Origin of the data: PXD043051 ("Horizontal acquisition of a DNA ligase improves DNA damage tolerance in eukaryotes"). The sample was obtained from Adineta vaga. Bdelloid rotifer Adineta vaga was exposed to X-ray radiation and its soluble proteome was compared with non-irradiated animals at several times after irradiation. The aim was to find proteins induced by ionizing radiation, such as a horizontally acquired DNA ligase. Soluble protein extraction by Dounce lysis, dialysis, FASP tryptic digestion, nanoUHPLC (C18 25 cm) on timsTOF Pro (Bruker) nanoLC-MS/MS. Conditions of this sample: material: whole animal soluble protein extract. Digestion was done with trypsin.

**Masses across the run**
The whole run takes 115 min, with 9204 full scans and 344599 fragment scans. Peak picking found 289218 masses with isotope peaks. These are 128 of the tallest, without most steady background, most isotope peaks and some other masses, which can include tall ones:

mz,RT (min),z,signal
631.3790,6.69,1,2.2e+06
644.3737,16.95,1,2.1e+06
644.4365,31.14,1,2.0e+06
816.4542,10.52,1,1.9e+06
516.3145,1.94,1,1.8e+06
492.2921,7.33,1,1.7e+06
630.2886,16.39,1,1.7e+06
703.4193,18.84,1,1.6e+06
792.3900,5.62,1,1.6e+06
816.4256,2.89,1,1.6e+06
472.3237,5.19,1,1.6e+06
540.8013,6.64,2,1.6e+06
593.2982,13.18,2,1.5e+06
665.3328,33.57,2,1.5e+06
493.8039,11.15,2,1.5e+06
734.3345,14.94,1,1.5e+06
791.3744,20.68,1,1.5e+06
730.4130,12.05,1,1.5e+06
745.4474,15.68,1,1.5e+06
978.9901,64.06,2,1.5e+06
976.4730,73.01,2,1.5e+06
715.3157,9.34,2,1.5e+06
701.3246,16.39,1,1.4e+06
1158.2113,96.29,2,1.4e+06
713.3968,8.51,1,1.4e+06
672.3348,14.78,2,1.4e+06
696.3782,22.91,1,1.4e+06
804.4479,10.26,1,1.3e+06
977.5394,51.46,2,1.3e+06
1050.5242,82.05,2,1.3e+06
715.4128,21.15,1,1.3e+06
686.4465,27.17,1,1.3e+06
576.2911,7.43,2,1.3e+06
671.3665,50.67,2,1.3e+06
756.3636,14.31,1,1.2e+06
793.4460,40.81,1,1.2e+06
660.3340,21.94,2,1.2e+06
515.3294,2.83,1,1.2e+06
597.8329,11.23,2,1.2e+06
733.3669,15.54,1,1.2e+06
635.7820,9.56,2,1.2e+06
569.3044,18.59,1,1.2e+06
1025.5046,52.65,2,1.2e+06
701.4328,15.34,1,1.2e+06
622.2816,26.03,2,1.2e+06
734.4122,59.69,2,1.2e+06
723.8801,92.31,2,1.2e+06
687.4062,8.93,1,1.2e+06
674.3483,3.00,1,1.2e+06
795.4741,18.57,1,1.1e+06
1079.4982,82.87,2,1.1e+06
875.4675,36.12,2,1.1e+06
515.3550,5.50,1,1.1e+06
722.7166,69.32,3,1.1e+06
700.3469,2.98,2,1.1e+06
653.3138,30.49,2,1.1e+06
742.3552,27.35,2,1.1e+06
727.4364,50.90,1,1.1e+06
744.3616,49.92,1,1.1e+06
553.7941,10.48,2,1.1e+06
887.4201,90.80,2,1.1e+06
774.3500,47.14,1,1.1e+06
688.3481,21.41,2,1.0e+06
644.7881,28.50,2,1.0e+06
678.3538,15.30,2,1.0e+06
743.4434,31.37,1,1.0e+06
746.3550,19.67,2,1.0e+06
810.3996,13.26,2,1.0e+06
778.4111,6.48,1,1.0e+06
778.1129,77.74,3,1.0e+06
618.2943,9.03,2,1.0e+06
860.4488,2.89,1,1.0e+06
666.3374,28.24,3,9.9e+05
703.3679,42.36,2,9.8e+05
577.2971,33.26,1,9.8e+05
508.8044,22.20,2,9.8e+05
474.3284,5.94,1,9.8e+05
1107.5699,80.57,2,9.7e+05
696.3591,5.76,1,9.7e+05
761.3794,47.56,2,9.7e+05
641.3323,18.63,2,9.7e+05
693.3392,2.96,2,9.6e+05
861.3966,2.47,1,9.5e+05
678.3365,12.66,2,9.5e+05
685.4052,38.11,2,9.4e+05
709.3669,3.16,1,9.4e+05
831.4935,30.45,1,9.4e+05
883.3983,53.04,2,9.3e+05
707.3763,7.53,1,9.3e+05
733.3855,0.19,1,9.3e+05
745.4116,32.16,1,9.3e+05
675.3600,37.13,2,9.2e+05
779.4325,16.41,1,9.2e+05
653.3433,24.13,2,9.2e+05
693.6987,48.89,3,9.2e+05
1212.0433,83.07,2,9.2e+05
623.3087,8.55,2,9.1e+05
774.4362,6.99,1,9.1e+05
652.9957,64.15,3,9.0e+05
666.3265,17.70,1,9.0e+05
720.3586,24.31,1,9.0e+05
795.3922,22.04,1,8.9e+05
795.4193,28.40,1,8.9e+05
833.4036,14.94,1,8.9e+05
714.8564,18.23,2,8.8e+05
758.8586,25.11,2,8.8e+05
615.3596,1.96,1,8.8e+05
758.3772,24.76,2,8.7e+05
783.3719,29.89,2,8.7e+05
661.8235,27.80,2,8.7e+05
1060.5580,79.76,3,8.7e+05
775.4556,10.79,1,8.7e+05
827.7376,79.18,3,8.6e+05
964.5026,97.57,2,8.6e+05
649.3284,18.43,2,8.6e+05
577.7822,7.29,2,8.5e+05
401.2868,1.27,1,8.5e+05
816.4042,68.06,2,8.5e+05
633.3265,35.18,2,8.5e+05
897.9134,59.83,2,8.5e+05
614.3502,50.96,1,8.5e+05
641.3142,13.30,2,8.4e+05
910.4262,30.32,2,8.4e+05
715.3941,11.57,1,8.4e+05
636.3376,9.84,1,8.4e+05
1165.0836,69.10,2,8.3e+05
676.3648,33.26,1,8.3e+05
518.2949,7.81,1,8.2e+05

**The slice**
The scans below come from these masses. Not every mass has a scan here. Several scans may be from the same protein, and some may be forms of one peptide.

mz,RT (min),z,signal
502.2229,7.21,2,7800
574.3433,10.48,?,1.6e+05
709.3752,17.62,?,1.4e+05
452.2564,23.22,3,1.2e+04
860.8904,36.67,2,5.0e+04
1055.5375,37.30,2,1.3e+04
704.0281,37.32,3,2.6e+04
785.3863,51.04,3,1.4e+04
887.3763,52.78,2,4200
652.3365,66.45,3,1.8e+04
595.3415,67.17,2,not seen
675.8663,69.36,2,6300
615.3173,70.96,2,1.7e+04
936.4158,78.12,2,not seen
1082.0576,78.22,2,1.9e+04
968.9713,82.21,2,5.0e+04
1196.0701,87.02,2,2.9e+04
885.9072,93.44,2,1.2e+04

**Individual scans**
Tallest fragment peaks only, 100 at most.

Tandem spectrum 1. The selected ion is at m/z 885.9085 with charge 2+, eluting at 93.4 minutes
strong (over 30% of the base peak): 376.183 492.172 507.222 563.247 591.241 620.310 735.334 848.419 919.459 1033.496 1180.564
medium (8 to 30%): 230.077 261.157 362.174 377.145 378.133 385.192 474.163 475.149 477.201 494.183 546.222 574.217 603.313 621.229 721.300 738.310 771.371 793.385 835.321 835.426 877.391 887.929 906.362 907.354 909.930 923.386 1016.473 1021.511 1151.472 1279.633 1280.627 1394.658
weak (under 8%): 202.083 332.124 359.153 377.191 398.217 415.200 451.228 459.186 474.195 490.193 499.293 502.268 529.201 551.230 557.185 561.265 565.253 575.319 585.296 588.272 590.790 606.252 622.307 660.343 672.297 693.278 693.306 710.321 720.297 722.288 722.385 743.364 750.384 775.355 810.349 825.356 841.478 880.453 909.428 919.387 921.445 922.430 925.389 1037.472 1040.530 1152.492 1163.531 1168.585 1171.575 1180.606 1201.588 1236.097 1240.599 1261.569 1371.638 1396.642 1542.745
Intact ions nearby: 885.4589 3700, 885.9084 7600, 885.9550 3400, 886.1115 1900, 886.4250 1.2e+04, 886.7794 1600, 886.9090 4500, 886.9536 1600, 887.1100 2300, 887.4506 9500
Matched peaks: 202.083: a2 | 230.077: b2 | 261.157: y2 | 359.153: y3-NH3 | 362.174: internal-FDV | 376.183: y3 | 377.145: b3 | 451.228: y8-H2O++ | 474.163: b4-H2O | 490.193: y4-NH3 | 492.172: b4 | 507.222: y4 | 563.247: a5 | 590.790: y10++ | 591.241: b5 | 620.310: y5 | 720.297: b6-H2O | 735.334: y6 | 738.310: b6 | 771.371: y13++ | 835.321: b7-NH3 | 848.419: y7 | 877.391: p-NH3++ | 906.362: b8-NH3 | 919.459: y8 | 923.386: b8 | 1016.473: y9-NH3 | 1033.496: y9 | 1163.531: y10-NH3 | 1180.564: y10 | 1279.633: y11 | 1280.627: y11 isotope | 1394.658: y12
Sequence: D[+57.0215]GFDVFNALDLMDNK
How sure: 60%
Alternative assignments: [+57.0215]-DGFDVFNALDLMDNK, 5%; another sequence or form, 35%
The site of the modification is ambiguous.
Source protein: Glycylpeptide N-tetradecanoyltransferase (EDS130_LOCUS2090, A0A813PAB0, Adineta ricciae), if the peptide is right

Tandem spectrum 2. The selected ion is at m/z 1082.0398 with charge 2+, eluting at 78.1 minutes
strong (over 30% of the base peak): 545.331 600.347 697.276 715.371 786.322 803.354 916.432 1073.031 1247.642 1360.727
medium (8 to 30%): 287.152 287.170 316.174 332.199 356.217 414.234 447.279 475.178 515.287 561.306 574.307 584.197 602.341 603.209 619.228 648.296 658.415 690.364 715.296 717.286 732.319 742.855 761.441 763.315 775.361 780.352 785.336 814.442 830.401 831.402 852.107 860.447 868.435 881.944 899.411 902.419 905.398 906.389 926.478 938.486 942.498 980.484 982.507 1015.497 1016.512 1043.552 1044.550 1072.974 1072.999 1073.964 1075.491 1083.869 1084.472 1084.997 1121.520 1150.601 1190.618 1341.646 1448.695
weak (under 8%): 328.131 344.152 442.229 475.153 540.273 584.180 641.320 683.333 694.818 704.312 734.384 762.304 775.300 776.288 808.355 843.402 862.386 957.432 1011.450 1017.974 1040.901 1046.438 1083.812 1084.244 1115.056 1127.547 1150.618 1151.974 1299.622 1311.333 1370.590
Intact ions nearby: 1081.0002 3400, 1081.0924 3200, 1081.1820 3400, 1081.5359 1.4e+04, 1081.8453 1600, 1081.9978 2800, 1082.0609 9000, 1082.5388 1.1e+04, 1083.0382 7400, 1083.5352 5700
Matched peaks: 287.152: a2 | 475.178: b3 | 600.347: y5 | 619.228: b5 | 715.296: b6-NH3 | 715.371: y6 | 732.319: b6 | 775.361: a7 | 785.336: b7-H2O | 786.322: b7-NH3 | 803.354: b7 | 814.442: y7 | 899.411: b8-NH3 | 916.432: b8 | 942.498: y8 | 1043.552: y9 | 1044.550: y9 isotope | 1073.031: p-H2O++ | 1190.618: y10 | 1247.642: y11 | 1360.727: y12 | 1448.695: b13
Sequence: QWC[+57.0215]GSLAIGFTQVDPNTIR
How sure: 99%
Source protein: a variant or close relative of RING-type domain-containing protein (IZO911_LOCUS42956, A0A815QDC2, Adineta steineri)

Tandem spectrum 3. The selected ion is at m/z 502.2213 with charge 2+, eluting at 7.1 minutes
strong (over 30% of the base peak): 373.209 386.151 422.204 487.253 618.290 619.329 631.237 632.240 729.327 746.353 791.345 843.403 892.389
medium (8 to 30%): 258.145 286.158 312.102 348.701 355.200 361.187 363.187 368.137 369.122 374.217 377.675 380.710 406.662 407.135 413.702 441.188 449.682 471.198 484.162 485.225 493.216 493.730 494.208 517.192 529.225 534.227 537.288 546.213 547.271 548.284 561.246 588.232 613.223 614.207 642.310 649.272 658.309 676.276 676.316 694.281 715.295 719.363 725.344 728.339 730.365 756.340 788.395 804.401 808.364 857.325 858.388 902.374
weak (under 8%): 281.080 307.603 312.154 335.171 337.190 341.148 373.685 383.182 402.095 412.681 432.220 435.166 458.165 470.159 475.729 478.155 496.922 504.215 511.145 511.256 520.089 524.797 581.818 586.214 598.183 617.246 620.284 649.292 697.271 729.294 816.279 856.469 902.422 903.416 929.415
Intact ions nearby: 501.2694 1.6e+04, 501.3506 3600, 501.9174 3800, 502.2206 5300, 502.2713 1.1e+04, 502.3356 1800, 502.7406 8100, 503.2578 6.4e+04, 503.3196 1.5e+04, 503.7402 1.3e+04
Matched peaks: 258.145: y2-H2O | 341.148: internal-NPE | 355.200: y3-H2O | 368.137: b3-H2O | 369.122: b3-NH3 | 373.209: y3 | 373.685: y6++ | 386.151: b3 | 422.204: y7++ | 487.253: y4 | 493.216: p-H2O++ | 517.192: b4 | 613.223: b5-H2O | 614.207: b5-NH3 | 618.290: y5 | 631.237: b5 | 728.339: y6-H2O | 729.327: y6-NH3 | 746.353: y6 | 843.403: y7 | 857.325: b7
Sequence: C[+57.0215]PQMNPEK
How sure: 99%
Source protein: Glycylpeptide N-tetradecanoyltransferase (EDS130_LOCUS2090, A0A813PAB0, Adineta ricciae)

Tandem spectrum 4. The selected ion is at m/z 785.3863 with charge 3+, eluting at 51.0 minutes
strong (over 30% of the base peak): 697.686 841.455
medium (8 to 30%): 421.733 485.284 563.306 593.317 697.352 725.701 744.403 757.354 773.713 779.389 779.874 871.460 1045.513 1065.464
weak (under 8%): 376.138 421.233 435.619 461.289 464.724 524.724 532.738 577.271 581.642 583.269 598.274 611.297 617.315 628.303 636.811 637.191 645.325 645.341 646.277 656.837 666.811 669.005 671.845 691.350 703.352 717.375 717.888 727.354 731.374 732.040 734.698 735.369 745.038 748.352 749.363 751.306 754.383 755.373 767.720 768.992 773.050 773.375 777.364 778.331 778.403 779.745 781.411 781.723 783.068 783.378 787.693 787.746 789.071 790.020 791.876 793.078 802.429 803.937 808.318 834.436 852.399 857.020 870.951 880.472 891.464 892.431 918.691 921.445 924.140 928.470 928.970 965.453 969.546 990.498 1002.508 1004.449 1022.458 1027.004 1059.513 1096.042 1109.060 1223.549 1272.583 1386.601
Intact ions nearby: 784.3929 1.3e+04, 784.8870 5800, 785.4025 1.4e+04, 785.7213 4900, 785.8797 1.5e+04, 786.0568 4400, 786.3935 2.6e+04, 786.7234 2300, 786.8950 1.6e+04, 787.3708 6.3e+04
Matched peaks: 421.233: y7++ | 485.284: y8++ | 593.317: y10++ | 628.303: y5-NH3 | 645.325: y5 | 697.352: y18+++ | 697.686: y18+++ isotope | 717.375: y12++ | 744.403: y6 | 748.352: b13-H2O++ | 751.306: b6 | 757.354: b13++ | 779.389: p-H2O+++ | 802.429: y14++ | 808.318: b7 | 841.455: y7 | 870.951: y15++ | 871.460: y15++ isotope | 928.470: y16++ | 928.970: y16++ isotope | 969.546: y8 | 1004.449: b9-H2O | 1022.458: b9 | 1045.513: y18++ | 1096.042: y19++
Sequence: YTSFDHGITFTDKPVNINER
How sure: 99%
Source protein: RING-type domain-containing protein (IZO911_LOCUS42956, A0A815QDC2, Adineta steineri)

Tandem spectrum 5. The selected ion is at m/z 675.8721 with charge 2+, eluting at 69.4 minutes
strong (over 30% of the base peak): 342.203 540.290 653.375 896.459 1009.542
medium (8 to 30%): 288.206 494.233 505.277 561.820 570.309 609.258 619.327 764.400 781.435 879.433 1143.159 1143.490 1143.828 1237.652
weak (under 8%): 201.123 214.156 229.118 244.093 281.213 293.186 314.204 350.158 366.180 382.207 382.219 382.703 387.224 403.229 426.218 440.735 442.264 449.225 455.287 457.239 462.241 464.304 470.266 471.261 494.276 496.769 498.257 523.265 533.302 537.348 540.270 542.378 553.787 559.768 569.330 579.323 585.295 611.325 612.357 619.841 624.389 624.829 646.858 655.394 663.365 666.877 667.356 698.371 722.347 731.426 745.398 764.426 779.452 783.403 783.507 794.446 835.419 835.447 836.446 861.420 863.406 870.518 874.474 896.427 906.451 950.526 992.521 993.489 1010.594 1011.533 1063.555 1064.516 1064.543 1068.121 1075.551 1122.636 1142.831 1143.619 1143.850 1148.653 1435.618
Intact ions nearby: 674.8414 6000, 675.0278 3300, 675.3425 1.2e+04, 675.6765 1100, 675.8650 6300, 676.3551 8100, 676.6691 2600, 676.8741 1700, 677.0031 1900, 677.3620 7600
Matched peaks: 201.123: a2 | 229.118: b2 | 244.093: internal-DQ | 288.206: y2 | 314.204: a3 | 342.203: b3 | 366.180: internal-LHD | 382.219: y6-H2O++ | 382.703: y6-NH3++ | 403.229: y3 | 455.287: b4 | 494.233: internal-DQLH | 496.769: y8-NH3++ | 505.277: y8++ | 523.265: y4-NH3 | 540.290: y4 | 561.820: y9++ | 570.309: b5 | 619.327: y10++ | 653.375: y5 | 666.877: p-H2O++ | 667.356: p-NH3++ | 698.371: b6 | 764.400: y6-NH3 | 781.435: y6 | 879.433: y7-NH3 | 896.459: y7 | 992.521: y8-NH3 | 1009.542: y8 | 1063.555: b9 | 1122.636: y9 | 1237.652: y10
Sequence: LDILDQLHDIR
How sure: 99%
Source protein: Uncharacterized protein (BJG266_LOCUS3710, A0A814W3M8, Adineta steineri)

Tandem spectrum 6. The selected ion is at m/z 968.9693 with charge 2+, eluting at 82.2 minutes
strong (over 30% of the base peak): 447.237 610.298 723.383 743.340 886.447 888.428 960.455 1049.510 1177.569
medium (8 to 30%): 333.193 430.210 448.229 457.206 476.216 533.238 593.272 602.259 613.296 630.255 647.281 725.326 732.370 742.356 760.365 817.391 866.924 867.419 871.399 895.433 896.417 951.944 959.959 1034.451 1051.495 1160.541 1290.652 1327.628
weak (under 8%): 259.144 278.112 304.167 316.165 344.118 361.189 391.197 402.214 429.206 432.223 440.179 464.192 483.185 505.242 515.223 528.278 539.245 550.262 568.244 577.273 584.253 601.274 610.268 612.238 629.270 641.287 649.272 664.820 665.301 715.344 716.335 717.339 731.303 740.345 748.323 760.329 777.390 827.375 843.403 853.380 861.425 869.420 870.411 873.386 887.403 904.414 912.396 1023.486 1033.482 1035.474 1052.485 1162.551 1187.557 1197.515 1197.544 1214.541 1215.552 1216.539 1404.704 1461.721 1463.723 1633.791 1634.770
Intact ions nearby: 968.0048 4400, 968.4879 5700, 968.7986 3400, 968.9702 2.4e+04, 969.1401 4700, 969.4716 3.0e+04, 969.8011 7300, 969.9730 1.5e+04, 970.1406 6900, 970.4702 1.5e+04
Matched peaks: 304.167: b3 | 316.165: y2-NH3 | 333.193: y2 | 361.189: b4 | 391.197: internal-IYN | 430.210: y3-NH3 | 447.237: y3 | 464.192: internal-YNW | 476.216: b5 | 505.242: a6 | 515.223: b6-H2O | 533.238: b6 | 593.272: y4-NH3 | 610.298: y4 | 629.270: b7-H2O | 630.255: b7-NH3 | 647.281: b7 | 723.383: y5 | 732.370: a8 | 742.356: b8-H2O | 743.340: b8-NH3 | 760.365: b8 | 817.391: y13++ | 866.924: y14++ | 867.419: y14++ isotope | 869.420: y6-NH3 | 870.411: b9-H2O | 871.399: b9-NH3 | 886.447: y6 | 888.428: b9 | 895.433: y15++ | 959.959: p-H2O++ | 960.455: p-NH3++ | 1033.482: b10-H2O | 1034.451: b10-NH3 | 1049.510: y7 | 1051.495: b10 | 1160.541: y8-NH3 | 1177.569: y8 | 1197.515: b11-NH3 | 1214.541: b11 | 1215.552: b11 isotope | 1290.652: y9 | 1327.628: b12 | 1404.704: y10 | 1461.721: y11 | 1633.791: y13
Sequence: FGVGDGNLQYYIYNWK
How sure: 99%
Source protein: Glycylpeptide N-tetradecanoyltransferase (EDS130_LOCUS2090, A0A813PAB0, Adineta ricciae)

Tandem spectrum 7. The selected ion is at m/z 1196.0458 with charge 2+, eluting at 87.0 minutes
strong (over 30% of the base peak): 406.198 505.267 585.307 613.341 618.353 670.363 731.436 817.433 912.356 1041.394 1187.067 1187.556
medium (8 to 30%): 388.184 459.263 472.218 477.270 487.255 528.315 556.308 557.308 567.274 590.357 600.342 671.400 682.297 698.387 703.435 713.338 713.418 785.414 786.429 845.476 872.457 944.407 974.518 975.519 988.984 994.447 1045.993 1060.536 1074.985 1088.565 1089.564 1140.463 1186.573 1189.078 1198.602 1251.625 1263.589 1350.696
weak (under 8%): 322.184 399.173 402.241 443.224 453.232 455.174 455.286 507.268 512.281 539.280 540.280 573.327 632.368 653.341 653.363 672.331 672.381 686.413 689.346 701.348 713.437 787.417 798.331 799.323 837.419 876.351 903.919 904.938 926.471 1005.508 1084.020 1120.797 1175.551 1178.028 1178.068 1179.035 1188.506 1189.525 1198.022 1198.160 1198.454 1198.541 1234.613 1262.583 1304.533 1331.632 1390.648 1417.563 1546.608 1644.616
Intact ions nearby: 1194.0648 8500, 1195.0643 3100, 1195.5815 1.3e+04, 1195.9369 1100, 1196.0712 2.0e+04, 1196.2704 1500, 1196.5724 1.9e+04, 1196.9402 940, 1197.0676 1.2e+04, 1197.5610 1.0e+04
Matched peaks: 322.184: y2 | 388.184: b3-H2O | 406.198: b3 | 453.232: y3 | 477.270: a4 | 487.255: b4-H2O | 505.267: b4 | 567.274: y4 | 590.357: a5 | 600.342: b5-H2O | 618.353: b5 | 682.297: y5 | 703.435: a6 | 713.418: b6-H2O | 731.436: b6 | 845.476: b7 | 912.356: y7 | 974.518: b8 | 975.519: b8 isotope | 1041.394: y8 | 1074.985: y17++ | 1088.565: b9 | 1140.463: y9 | 1234.613: b10-NH3 | 1251.625: b10 | 1350.696: b11 | 1417.563: y11 | 1546.608: y12
Sequence: ELYVLLNENYVEDDDNMFR
How sure: 99%
Source protein: Glycylpeptide N-tetradecanoyltransferase (EDS130_LOCUS2090, A0A813PAB0, Adineta ricciae)
Probable co-eluting peptide: WIDGILSSQQSDGWFGPNNLR [z=2] - 472.218: b4 | 585.307: b5 | 613.341: y5 | 670.363: y6 | 698.387: b6 | 785.414: b7 | 817.433: y7 | 872.457: b8 | 1060.536: y9 | 1390.648: y12

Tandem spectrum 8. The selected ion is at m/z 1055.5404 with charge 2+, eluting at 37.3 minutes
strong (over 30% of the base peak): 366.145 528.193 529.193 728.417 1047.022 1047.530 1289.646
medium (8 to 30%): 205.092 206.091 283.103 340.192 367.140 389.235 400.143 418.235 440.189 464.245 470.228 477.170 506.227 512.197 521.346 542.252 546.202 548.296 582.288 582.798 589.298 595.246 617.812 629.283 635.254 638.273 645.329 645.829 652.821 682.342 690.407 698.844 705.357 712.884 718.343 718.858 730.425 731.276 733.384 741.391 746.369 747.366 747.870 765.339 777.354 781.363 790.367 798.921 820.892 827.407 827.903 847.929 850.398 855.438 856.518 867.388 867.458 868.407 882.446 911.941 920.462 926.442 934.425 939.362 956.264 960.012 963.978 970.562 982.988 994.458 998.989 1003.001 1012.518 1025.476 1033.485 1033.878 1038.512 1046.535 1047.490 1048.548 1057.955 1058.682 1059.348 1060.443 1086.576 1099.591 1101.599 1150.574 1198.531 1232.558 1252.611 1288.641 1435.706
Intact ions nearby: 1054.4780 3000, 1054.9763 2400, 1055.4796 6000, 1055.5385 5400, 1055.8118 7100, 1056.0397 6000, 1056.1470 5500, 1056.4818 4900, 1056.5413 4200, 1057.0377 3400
Matched peaks: 389.235: y3 | 629.283: b6 | 712.884: y12++ | 728.417: y6 | 741.391: y13++ | 765.339: b8-H2O | 855.438: y15++ | 856.518: y7 | 882.446: b9 | 970.562: y8 | 994.458: b10-NH3 | 998.989: y18++ | 1046.535: p-H2O++ | 1047.022: p-NH3++ | 1047.530: p-NH3++ isotope | 1099.591: y9
Sequence: IASENNGPVEENKPIEELK
How sure: 99%
Source protein: Glycylpeptide N-tetradecanoyltransferase (EDS130_LOCUS2090, A0A813PAB0, Adineta ricciae)

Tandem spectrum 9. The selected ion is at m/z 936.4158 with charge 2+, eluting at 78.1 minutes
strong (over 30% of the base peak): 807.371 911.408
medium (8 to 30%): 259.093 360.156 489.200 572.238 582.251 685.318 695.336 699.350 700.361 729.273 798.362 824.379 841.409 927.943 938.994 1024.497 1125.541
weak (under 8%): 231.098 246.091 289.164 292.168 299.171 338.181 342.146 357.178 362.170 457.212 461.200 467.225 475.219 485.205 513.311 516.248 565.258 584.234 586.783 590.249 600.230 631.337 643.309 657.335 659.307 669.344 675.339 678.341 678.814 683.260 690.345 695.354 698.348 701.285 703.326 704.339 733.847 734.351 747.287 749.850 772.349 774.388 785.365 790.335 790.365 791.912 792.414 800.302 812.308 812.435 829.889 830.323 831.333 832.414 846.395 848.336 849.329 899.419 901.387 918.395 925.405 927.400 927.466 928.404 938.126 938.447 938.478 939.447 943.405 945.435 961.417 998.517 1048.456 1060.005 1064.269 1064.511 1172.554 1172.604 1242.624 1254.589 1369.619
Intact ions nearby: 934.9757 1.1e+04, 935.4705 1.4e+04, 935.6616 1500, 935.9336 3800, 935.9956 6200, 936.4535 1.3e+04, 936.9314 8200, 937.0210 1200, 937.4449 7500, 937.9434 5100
Matched peaks: 231.098: a2 | 259.093: b2 | 338.181: y2 | 360.156: internal-PFD | 467.225: y3 | 485.205: b4-H2O | 489.200: internal-EPFD | 582.251: y4 | 590.249: internal-PFDET | 600.230: b5-H2O | 685.318: y11++ | 695.336: y5 | 703.326: internal-PFDETL | 729.273: b6-H2O | 747.287: b6 | 749.850: y12-H2O++ | 798.362: y13-H2O++ | 807.371: y13++ | 824.379: y6 | 830.323: b7-H2O | 831.333: b7-H2O isotope | 848.336: b7 | 911.408: y7 | 927.400: p-H2O++ | 943.405: b8-H2O | 961.417: b8 | 1024.497: y8 | 1048.456: b9 | 1125.541: y9 | 1254.589: y10 | 1369.619: y11
Sequence: EEPFDETLSELDEYR
How sure: 99%
Source protein: RING-type domain-containing protein (IZO911_LOCUS42956, A0A815QDC2, Adineta steineri)

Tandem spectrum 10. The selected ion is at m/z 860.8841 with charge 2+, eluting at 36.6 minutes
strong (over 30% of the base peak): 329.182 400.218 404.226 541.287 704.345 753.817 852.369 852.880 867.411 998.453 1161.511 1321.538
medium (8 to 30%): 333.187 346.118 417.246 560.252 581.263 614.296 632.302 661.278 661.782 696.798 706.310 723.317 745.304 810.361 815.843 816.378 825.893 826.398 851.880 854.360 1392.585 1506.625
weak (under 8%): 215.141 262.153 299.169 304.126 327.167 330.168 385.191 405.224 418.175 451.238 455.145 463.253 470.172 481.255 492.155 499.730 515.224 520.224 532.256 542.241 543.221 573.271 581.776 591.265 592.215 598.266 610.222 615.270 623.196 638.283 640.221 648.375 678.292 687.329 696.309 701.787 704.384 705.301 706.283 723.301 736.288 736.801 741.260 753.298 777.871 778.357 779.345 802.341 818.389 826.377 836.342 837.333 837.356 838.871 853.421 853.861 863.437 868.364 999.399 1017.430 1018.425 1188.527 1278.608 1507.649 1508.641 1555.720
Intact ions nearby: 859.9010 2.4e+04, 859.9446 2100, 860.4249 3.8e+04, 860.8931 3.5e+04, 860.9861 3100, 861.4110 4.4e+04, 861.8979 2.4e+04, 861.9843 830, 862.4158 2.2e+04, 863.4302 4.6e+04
Matched peaks: 215.141: b2 | 262.153: y2 | 329.182: b3 | 333.187: y3 | 346.118: internal-NAC[+57.0215] | 400.218: b4 | 404.226: y4 | 455.145: internal-C[+57.0215]YM | 499.730: y8++ | 532.256: a5 | 541.287: y5 | 542.241: b5-H2O | 543.221: b5-NH3 | 560.252: b5 | 581.263: y9++ | 661.278: y10++ | 661.782: y10++ isotope | 687.329: y6-NH3 | 696.798: y11++ | 704.345: y6 | 705.301: b6-H2O | 706.283: b6-NH3 | 723.317: b6 | 745.304: y12-NH3++ | 753.817: y12++ | 810.361: y13++ | 836.342: b7-H2O | 837.333: b7-NH3 | 851.880: p-H2O++ | 852.369: p-NH3++ | 854.360: b7 | 867.411: y7 | 998.453: y8 | 999.399: b8-H2O | 1017.430: b8 | 1161.511: y9 | 1321.538: y10 | 1392.585: y11 | 1506.625: y12
Sequence: TLNAC[+57.0215]YMYYHAASR
How sure: 99%
Source protein: Glycylpeptide N-tetradecanoyltransferase (EDS130_LOCUS2090, A0A813PAB0, Adineta ricciae)

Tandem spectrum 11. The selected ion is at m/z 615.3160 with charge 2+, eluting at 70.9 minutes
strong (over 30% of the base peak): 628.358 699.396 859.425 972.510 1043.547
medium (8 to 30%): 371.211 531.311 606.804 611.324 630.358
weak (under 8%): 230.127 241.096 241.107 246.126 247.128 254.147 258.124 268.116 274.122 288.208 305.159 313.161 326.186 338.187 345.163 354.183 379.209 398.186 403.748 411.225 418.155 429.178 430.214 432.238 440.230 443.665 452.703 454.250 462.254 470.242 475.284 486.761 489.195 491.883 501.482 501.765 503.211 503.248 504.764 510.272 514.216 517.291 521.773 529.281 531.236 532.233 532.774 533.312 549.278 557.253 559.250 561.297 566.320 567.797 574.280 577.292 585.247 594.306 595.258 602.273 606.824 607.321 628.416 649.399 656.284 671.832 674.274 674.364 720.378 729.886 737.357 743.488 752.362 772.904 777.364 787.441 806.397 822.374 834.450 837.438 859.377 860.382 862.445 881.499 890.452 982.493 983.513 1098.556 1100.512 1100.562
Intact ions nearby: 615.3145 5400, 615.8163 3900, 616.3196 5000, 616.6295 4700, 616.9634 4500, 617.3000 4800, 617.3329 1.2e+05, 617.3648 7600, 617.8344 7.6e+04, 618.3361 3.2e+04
Matched peaks: 230.127: a2 | 246.126: internal-LC[+57.0215]-CO | 258.124: b2 | 274.122: internal-LC[+57.0215] | 288.208: y2 | 371.211: b3 | 430.214: y7++ | 486.761: y8++ | 503.248: a4 | 531.236: b4 | 531.311: y4 | 574.280: a5 | 602.273: b5 | 606.804: p-NH3++ | 611.324: y5-NH3 | 628.358: y5 | 699.396: y6 | 859.425: y7 | 972.510: y8 | 1043.547: y9
Sequence: WALC[+57.0215]APGWLR
How sure: 50%
Alternative assignments: WALC[+57.0215]APGWIR, 50%
I/L variants: identical fragment masses.
Source protein: Glycylpeptide N-tetradecanoyltransferase (EDS130_LOCUS2090, A0A813PAB0, Adineta ricciae)

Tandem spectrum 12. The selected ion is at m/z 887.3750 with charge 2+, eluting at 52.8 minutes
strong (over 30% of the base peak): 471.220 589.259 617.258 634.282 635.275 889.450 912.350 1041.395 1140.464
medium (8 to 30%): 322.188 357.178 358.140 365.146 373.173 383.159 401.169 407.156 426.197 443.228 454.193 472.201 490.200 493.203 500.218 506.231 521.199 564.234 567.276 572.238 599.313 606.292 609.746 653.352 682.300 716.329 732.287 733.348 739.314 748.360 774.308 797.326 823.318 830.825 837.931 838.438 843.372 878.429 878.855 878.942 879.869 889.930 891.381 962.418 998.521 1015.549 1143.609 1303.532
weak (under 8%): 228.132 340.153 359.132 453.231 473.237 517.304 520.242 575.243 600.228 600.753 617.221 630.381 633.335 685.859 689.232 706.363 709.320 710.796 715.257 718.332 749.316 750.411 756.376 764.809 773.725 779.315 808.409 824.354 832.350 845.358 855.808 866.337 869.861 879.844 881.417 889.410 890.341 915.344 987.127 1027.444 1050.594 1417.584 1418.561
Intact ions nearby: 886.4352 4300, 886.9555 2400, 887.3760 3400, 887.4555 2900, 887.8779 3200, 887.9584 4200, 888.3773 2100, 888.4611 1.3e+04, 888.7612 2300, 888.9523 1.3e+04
Relative to scan 7, this peptide measures about 617.34 Da lighter. The peaks in common include scan 7's y2, y3, y4, y5, y7, y8, y9 and y11. Moved by the same mass: scan 7's b7 to 228.132 (b2 here), b8 to 357.178 (b3 here), b9 to 471.220 (b4 here), b10 to 634.282 (b5 here), b11 to 733.348 (b6 here).
Matched peaks: 228.132: b2 | 322.188: y2 | 340.153: b3-NH3 | 357.178: b3 | 407.156: internal-ENY | 443.228: a4 | 453.231: y3 | 454.193: b4-NH3 | 471.220: b4 | 521.199: y8++ | 567.276: y4 | 606.292: a5 | 617.258: b5-NH3 | 634.282: b5 | 682.300: y5 | 716.329: b6-NH3 | 733.348: b6 | 764.809: y12-H2O++ | 779.315: y6-H2O | 797.326: y6 | 830.825: y13++ | 845.358: b7-NH3 | 878.855: p-NH3++ | 912.350: y7 | 1041.395: y8 | 1140.464: y9 | 1303.532: y10 | 1417.584: y11
Sequence: LNENYVEDDDNMFR
How sure: 99%
Source protein: Glycylpeptide N-tetradecanoyltransferase (EDS130_LOCUS2090, A0A813PAB0, Adineta ricciae)

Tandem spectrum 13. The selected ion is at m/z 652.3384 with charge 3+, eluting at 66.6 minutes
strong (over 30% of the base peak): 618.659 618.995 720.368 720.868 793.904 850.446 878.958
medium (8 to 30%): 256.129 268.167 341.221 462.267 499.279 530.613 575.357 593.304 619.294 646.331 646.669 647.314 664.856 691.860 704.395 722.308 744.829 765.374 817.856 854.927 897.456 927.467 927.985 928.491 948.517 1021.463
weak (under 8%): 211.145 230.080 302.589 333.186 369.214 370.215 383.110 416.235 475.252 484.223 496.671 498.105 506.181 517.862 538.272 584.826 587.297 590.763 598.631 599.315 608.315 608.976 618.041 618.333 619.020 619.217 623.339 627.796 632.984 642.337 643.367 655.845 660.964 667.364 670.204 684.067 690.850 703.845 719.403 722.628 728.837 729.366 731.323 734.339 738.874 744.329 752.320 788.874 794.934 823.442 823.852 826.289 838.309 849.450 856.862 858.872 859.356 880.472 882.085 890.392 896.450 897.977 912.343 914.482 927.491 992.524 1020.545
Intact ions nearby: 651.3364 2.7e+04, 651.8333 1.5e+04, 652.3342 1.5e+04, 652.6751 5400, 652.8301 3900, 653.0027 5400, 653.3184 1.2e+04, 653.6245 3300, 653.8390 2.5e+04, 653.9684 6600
Matched peaks: 256.129: b3 | 268.167: internal-PGI | 341.221: a4 | 369.214: b4 | 587.297: b11-NH3++ | 618.333: y11++ | 618.659: y17+++ | 618.995: y17+++ isotope | 646.331: p-H2O+++ | 646.669: p-NH3+++ | 691.860: y12++ | 720.368: b7 | 765.374: y7 | 793.904: y14++ | 850.446: y15++ | 878.958: y16++ | 896.450: b17-NH3++ | 927.491: y17++ | 927.985: y17++ isotope | 928.491: y17++ 2nd isotope | 1020.545: y9
Sequence: TPGIFGFTNVRPSAFTDK
How sure: 90%

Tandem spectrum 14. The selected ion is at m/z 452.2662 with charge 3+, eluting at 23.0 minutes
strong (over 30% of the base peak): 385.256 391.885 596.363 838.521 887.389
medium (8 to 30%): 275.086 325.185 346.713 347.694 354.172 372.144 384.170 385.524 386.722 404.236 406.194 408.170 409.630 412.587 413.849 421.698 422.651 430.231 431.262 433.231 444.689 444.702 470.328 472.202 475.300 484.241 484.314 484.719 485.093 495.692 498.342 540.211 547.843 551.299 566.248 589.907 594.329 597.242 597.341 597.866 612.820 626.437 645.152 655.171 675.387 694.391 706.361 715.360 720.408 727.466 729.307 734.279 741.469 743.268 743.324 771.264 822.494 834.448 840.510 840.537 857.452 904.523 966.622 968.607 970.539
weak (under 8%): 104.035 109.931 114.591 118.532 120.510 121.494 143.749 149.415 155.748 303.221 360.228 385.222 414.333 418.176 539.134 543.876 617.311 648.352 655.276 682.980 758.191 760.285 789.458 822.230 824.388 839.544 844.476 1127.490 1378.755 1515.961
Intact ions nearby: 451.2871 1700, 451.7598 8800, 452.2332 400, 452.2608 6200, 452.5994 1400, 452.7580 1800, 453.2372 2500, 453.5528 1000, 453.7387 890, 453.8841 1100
Matched peaks: 385.256: y3 | 475.300: y8-NH3++ | 498.342: y4 | 547.843: y9++ | 596.363: y10++ | 626.437: y5 | 694.391: internal-PQKPDK | 741.469: y6 | 838.521: y7 | 857.452: b7 | 966.622: y8 | 970.539: b8
Sequence: YPQKPDKLPIR
How sure: 99%
Source protein: RING-type domain-containing protein (IZO911_LOCUS42956, A0A815QDC2, Adineta steineri)

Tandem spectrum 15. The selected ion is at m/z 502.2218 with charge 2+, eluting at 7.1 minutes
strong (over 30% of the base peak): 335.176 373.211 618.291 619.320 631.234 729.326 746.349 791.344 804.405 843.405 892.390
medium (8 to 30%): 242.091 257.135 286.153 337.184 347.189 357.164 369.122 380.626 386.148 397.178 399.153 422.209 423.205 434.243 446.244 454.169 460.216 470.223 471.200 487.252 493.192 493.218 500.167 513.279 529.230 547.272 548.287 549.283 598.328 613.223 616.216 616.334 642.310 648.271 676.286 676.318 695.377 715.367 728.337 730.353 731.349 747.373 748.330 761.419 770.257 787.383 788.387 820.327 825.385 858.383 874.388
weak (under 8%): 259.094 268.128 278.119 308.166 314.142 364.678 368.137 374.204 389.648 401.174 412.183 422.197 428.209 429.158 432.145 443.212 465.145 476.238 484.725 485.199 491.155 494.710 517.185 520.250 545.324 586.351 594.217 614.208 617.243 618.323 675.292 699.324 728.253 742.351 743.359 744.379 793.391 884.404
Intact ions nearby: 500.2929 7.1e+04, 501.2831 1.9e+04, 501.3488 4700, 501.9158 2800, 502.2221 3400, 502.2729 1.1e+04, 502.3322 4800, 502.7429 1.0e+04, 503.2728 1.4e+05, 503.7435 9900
Same precursor as scan 3 and at about the same time. Recurring here: that scan's b4, b5, y3, y4, y5, y6, y7 and y7++.
Matched peaks: 364.678: y6-H2O++ | 368.137: b3-H2O | 369.122: b3-NH3 | 373.211: y3 | 386.148: b3 | 422.209: y7++ | 470.223: y4-NH3 | 471.200: internal-PQMN | 487.252: y4 | 493.218: p-H2O++ | 500.167: b4-NH3 | 517.185: b4 | 613.223: b5-H2O | 614.208: b5-NH3 | 618.291: y5 | 631.234: b5 | 728.337: y6-H2O | 729.326: y6-NH3 | 746.349: y6 | 825.385: y7-H2O | 843.405: y7
Sequence: C[+57.0215]PQMNPEK
How sure: 99%
Source protein: Glycylpeptide N-tetradecanoyltransferase (EDS130_LOCUS2090, A0A813PAB0, Adineta ricciae)

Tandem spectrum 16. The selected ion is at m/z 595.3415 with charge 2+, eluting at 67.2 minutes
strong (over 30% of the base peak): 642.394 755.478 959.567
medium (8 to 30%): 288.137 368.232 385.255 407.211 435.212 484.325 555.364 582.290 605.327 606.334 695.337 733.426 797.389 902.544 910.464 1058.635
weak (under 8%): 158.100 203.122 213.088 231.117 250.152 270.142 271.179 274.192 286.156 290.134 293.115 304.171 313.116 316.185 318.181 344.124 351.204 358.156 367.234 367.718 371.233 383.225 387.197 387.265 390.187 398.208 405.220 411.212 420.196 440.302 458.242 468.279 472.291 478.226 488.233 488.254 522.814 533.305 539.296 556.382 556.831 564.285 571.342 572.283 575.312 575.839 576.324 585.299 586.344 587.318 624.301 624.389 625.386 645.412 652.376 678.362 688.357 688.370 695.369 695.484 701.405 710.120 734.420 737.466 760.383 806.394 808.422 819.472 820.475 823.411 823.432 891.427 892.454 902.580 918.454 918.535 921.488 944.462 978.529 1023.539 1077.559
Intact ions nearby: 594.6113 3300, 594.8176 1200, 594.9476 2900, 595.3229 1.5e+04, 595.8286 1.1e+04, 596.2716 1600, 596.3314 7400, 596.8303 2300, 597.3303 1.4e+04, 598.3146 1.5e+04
Matched peaks: 203.122: a2 | 231.117: b2 | 271.179: y2-NH3 | 288.137: b3 | 318.181: internal-GFI | 368.232: y3-NH3 | 385.255: y3 | 407.211: a4 | 435.212: b4 | 484.325: y4 | 555.364: y5 | 586.344: p-H2O++ | 624.389: y6-H2O | 642.394: y6 | 688.357: b7-H2O | 737.466: y7-H2O | 755.478: y7 | 902.544: y8 | 959.567: y9 | 1058.635: y10
Sequence: MVGFISAVPIR
How sure: 99%
Source protein: Glycylpeptide N-tetradecanoyltransferase (EDS130_LOCUS2090, A0A813PAB0, Adineta ricciae)

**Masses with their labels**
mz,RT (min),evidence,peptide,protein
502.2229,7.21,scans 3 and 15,C[+57.0215]PQMNPEK,Glycylpeptide N-tetradecanoyltransferase (A0A813PAB0)
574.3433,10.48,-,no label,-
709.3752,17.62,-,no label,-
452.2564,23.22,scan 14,YPQKPDKLPIR,RING-type domain-containing protein (A0A815QDC2)
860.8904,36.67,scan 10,TLNAC[+57.0215]YMYYHAASR,Glycylpeptide N-tetradecanoyltransferase (A0A813PAB0)
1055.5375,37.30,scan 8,IASENNGPVEENKPIEELK,Glycylpeptide N-tetradecanoyltransferase (A0A813PAB0)
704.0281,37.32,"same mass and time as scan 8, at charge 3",IASENNGPVEENKPIEELK,Glycylpeptide N-tetradecanoyltransferase (A0A813PAB0)
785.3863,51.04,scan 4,YTSFDHGITFTDKPVNINER,RING-type domain-containing protein (A0A815QDC2)
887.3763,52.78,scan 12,LNENYVEDDDNMFR,Glycylpeptide N-tetradecanoyltransferase (A0A813PAB0)
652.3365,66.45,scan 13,TPGIFGFTNVRPSAFTDK,-
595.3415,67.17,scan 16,MVGFISAVPIR,Glycylpeptide N-tetradecanoyltransferase (A0A813PAB0)
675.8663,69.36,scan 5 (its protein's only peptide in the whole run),LDILDQLHDIR,Uncharacterized protein (A0A814W3M8) (rests on one peptide)
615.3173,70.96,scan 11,WALC[+57.0215]APGWLR (I or L uncertain),Glycylpeptide N-tetradecanoyltransferase (A0A813PAB0)
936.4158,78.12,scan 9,EEPFDETLSELDEYR,RING-type domain-containing protein (A0A815QDC2)
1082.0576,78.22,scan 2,QWC[+57.0215]GSLAIGFTQVDPNTIR,a variant or close relative of RING-type domain-containing protein (A0A815QDC2)
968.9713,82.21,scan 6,FGVGDGNLQYYIYNWK,Glycylpeptide N-tetradecanoyltransferase (A0A813PAB0)
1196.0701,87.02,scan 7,ELYVLLNENYVEDDDNMFR,Glycylpeptide N-tetradecanoyltransferase (A0A813PAB0)
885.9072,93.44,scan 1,D[+57.0215]GFDVFNALDLMDNK (uncertain),"Glycylpeptide N-tetradecanoyltransferase (A0A813PAB0), if the peptide is right"

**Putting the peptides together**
- Scans 2, 4, 9 and 14: 4 peptides of RING-type domain-containing protein (IZO911_LOCUS42956, A0A815QDC2, Adineta steineri) or of its close relatives.
- Scans 3, 6, 7, 8, 10, 11, 12, 15 and 16: 8 peptides of Glycylpeptide N-tetradecanoyltransferase (EDS130_LOCUS2090, A0A813PAB0, Adineta ricciae). These scans cover residues 112-130, 155-173, 183-192, 206-216, 399-412 and 451-474 of its 480 residues. Scan 1 may belong here too.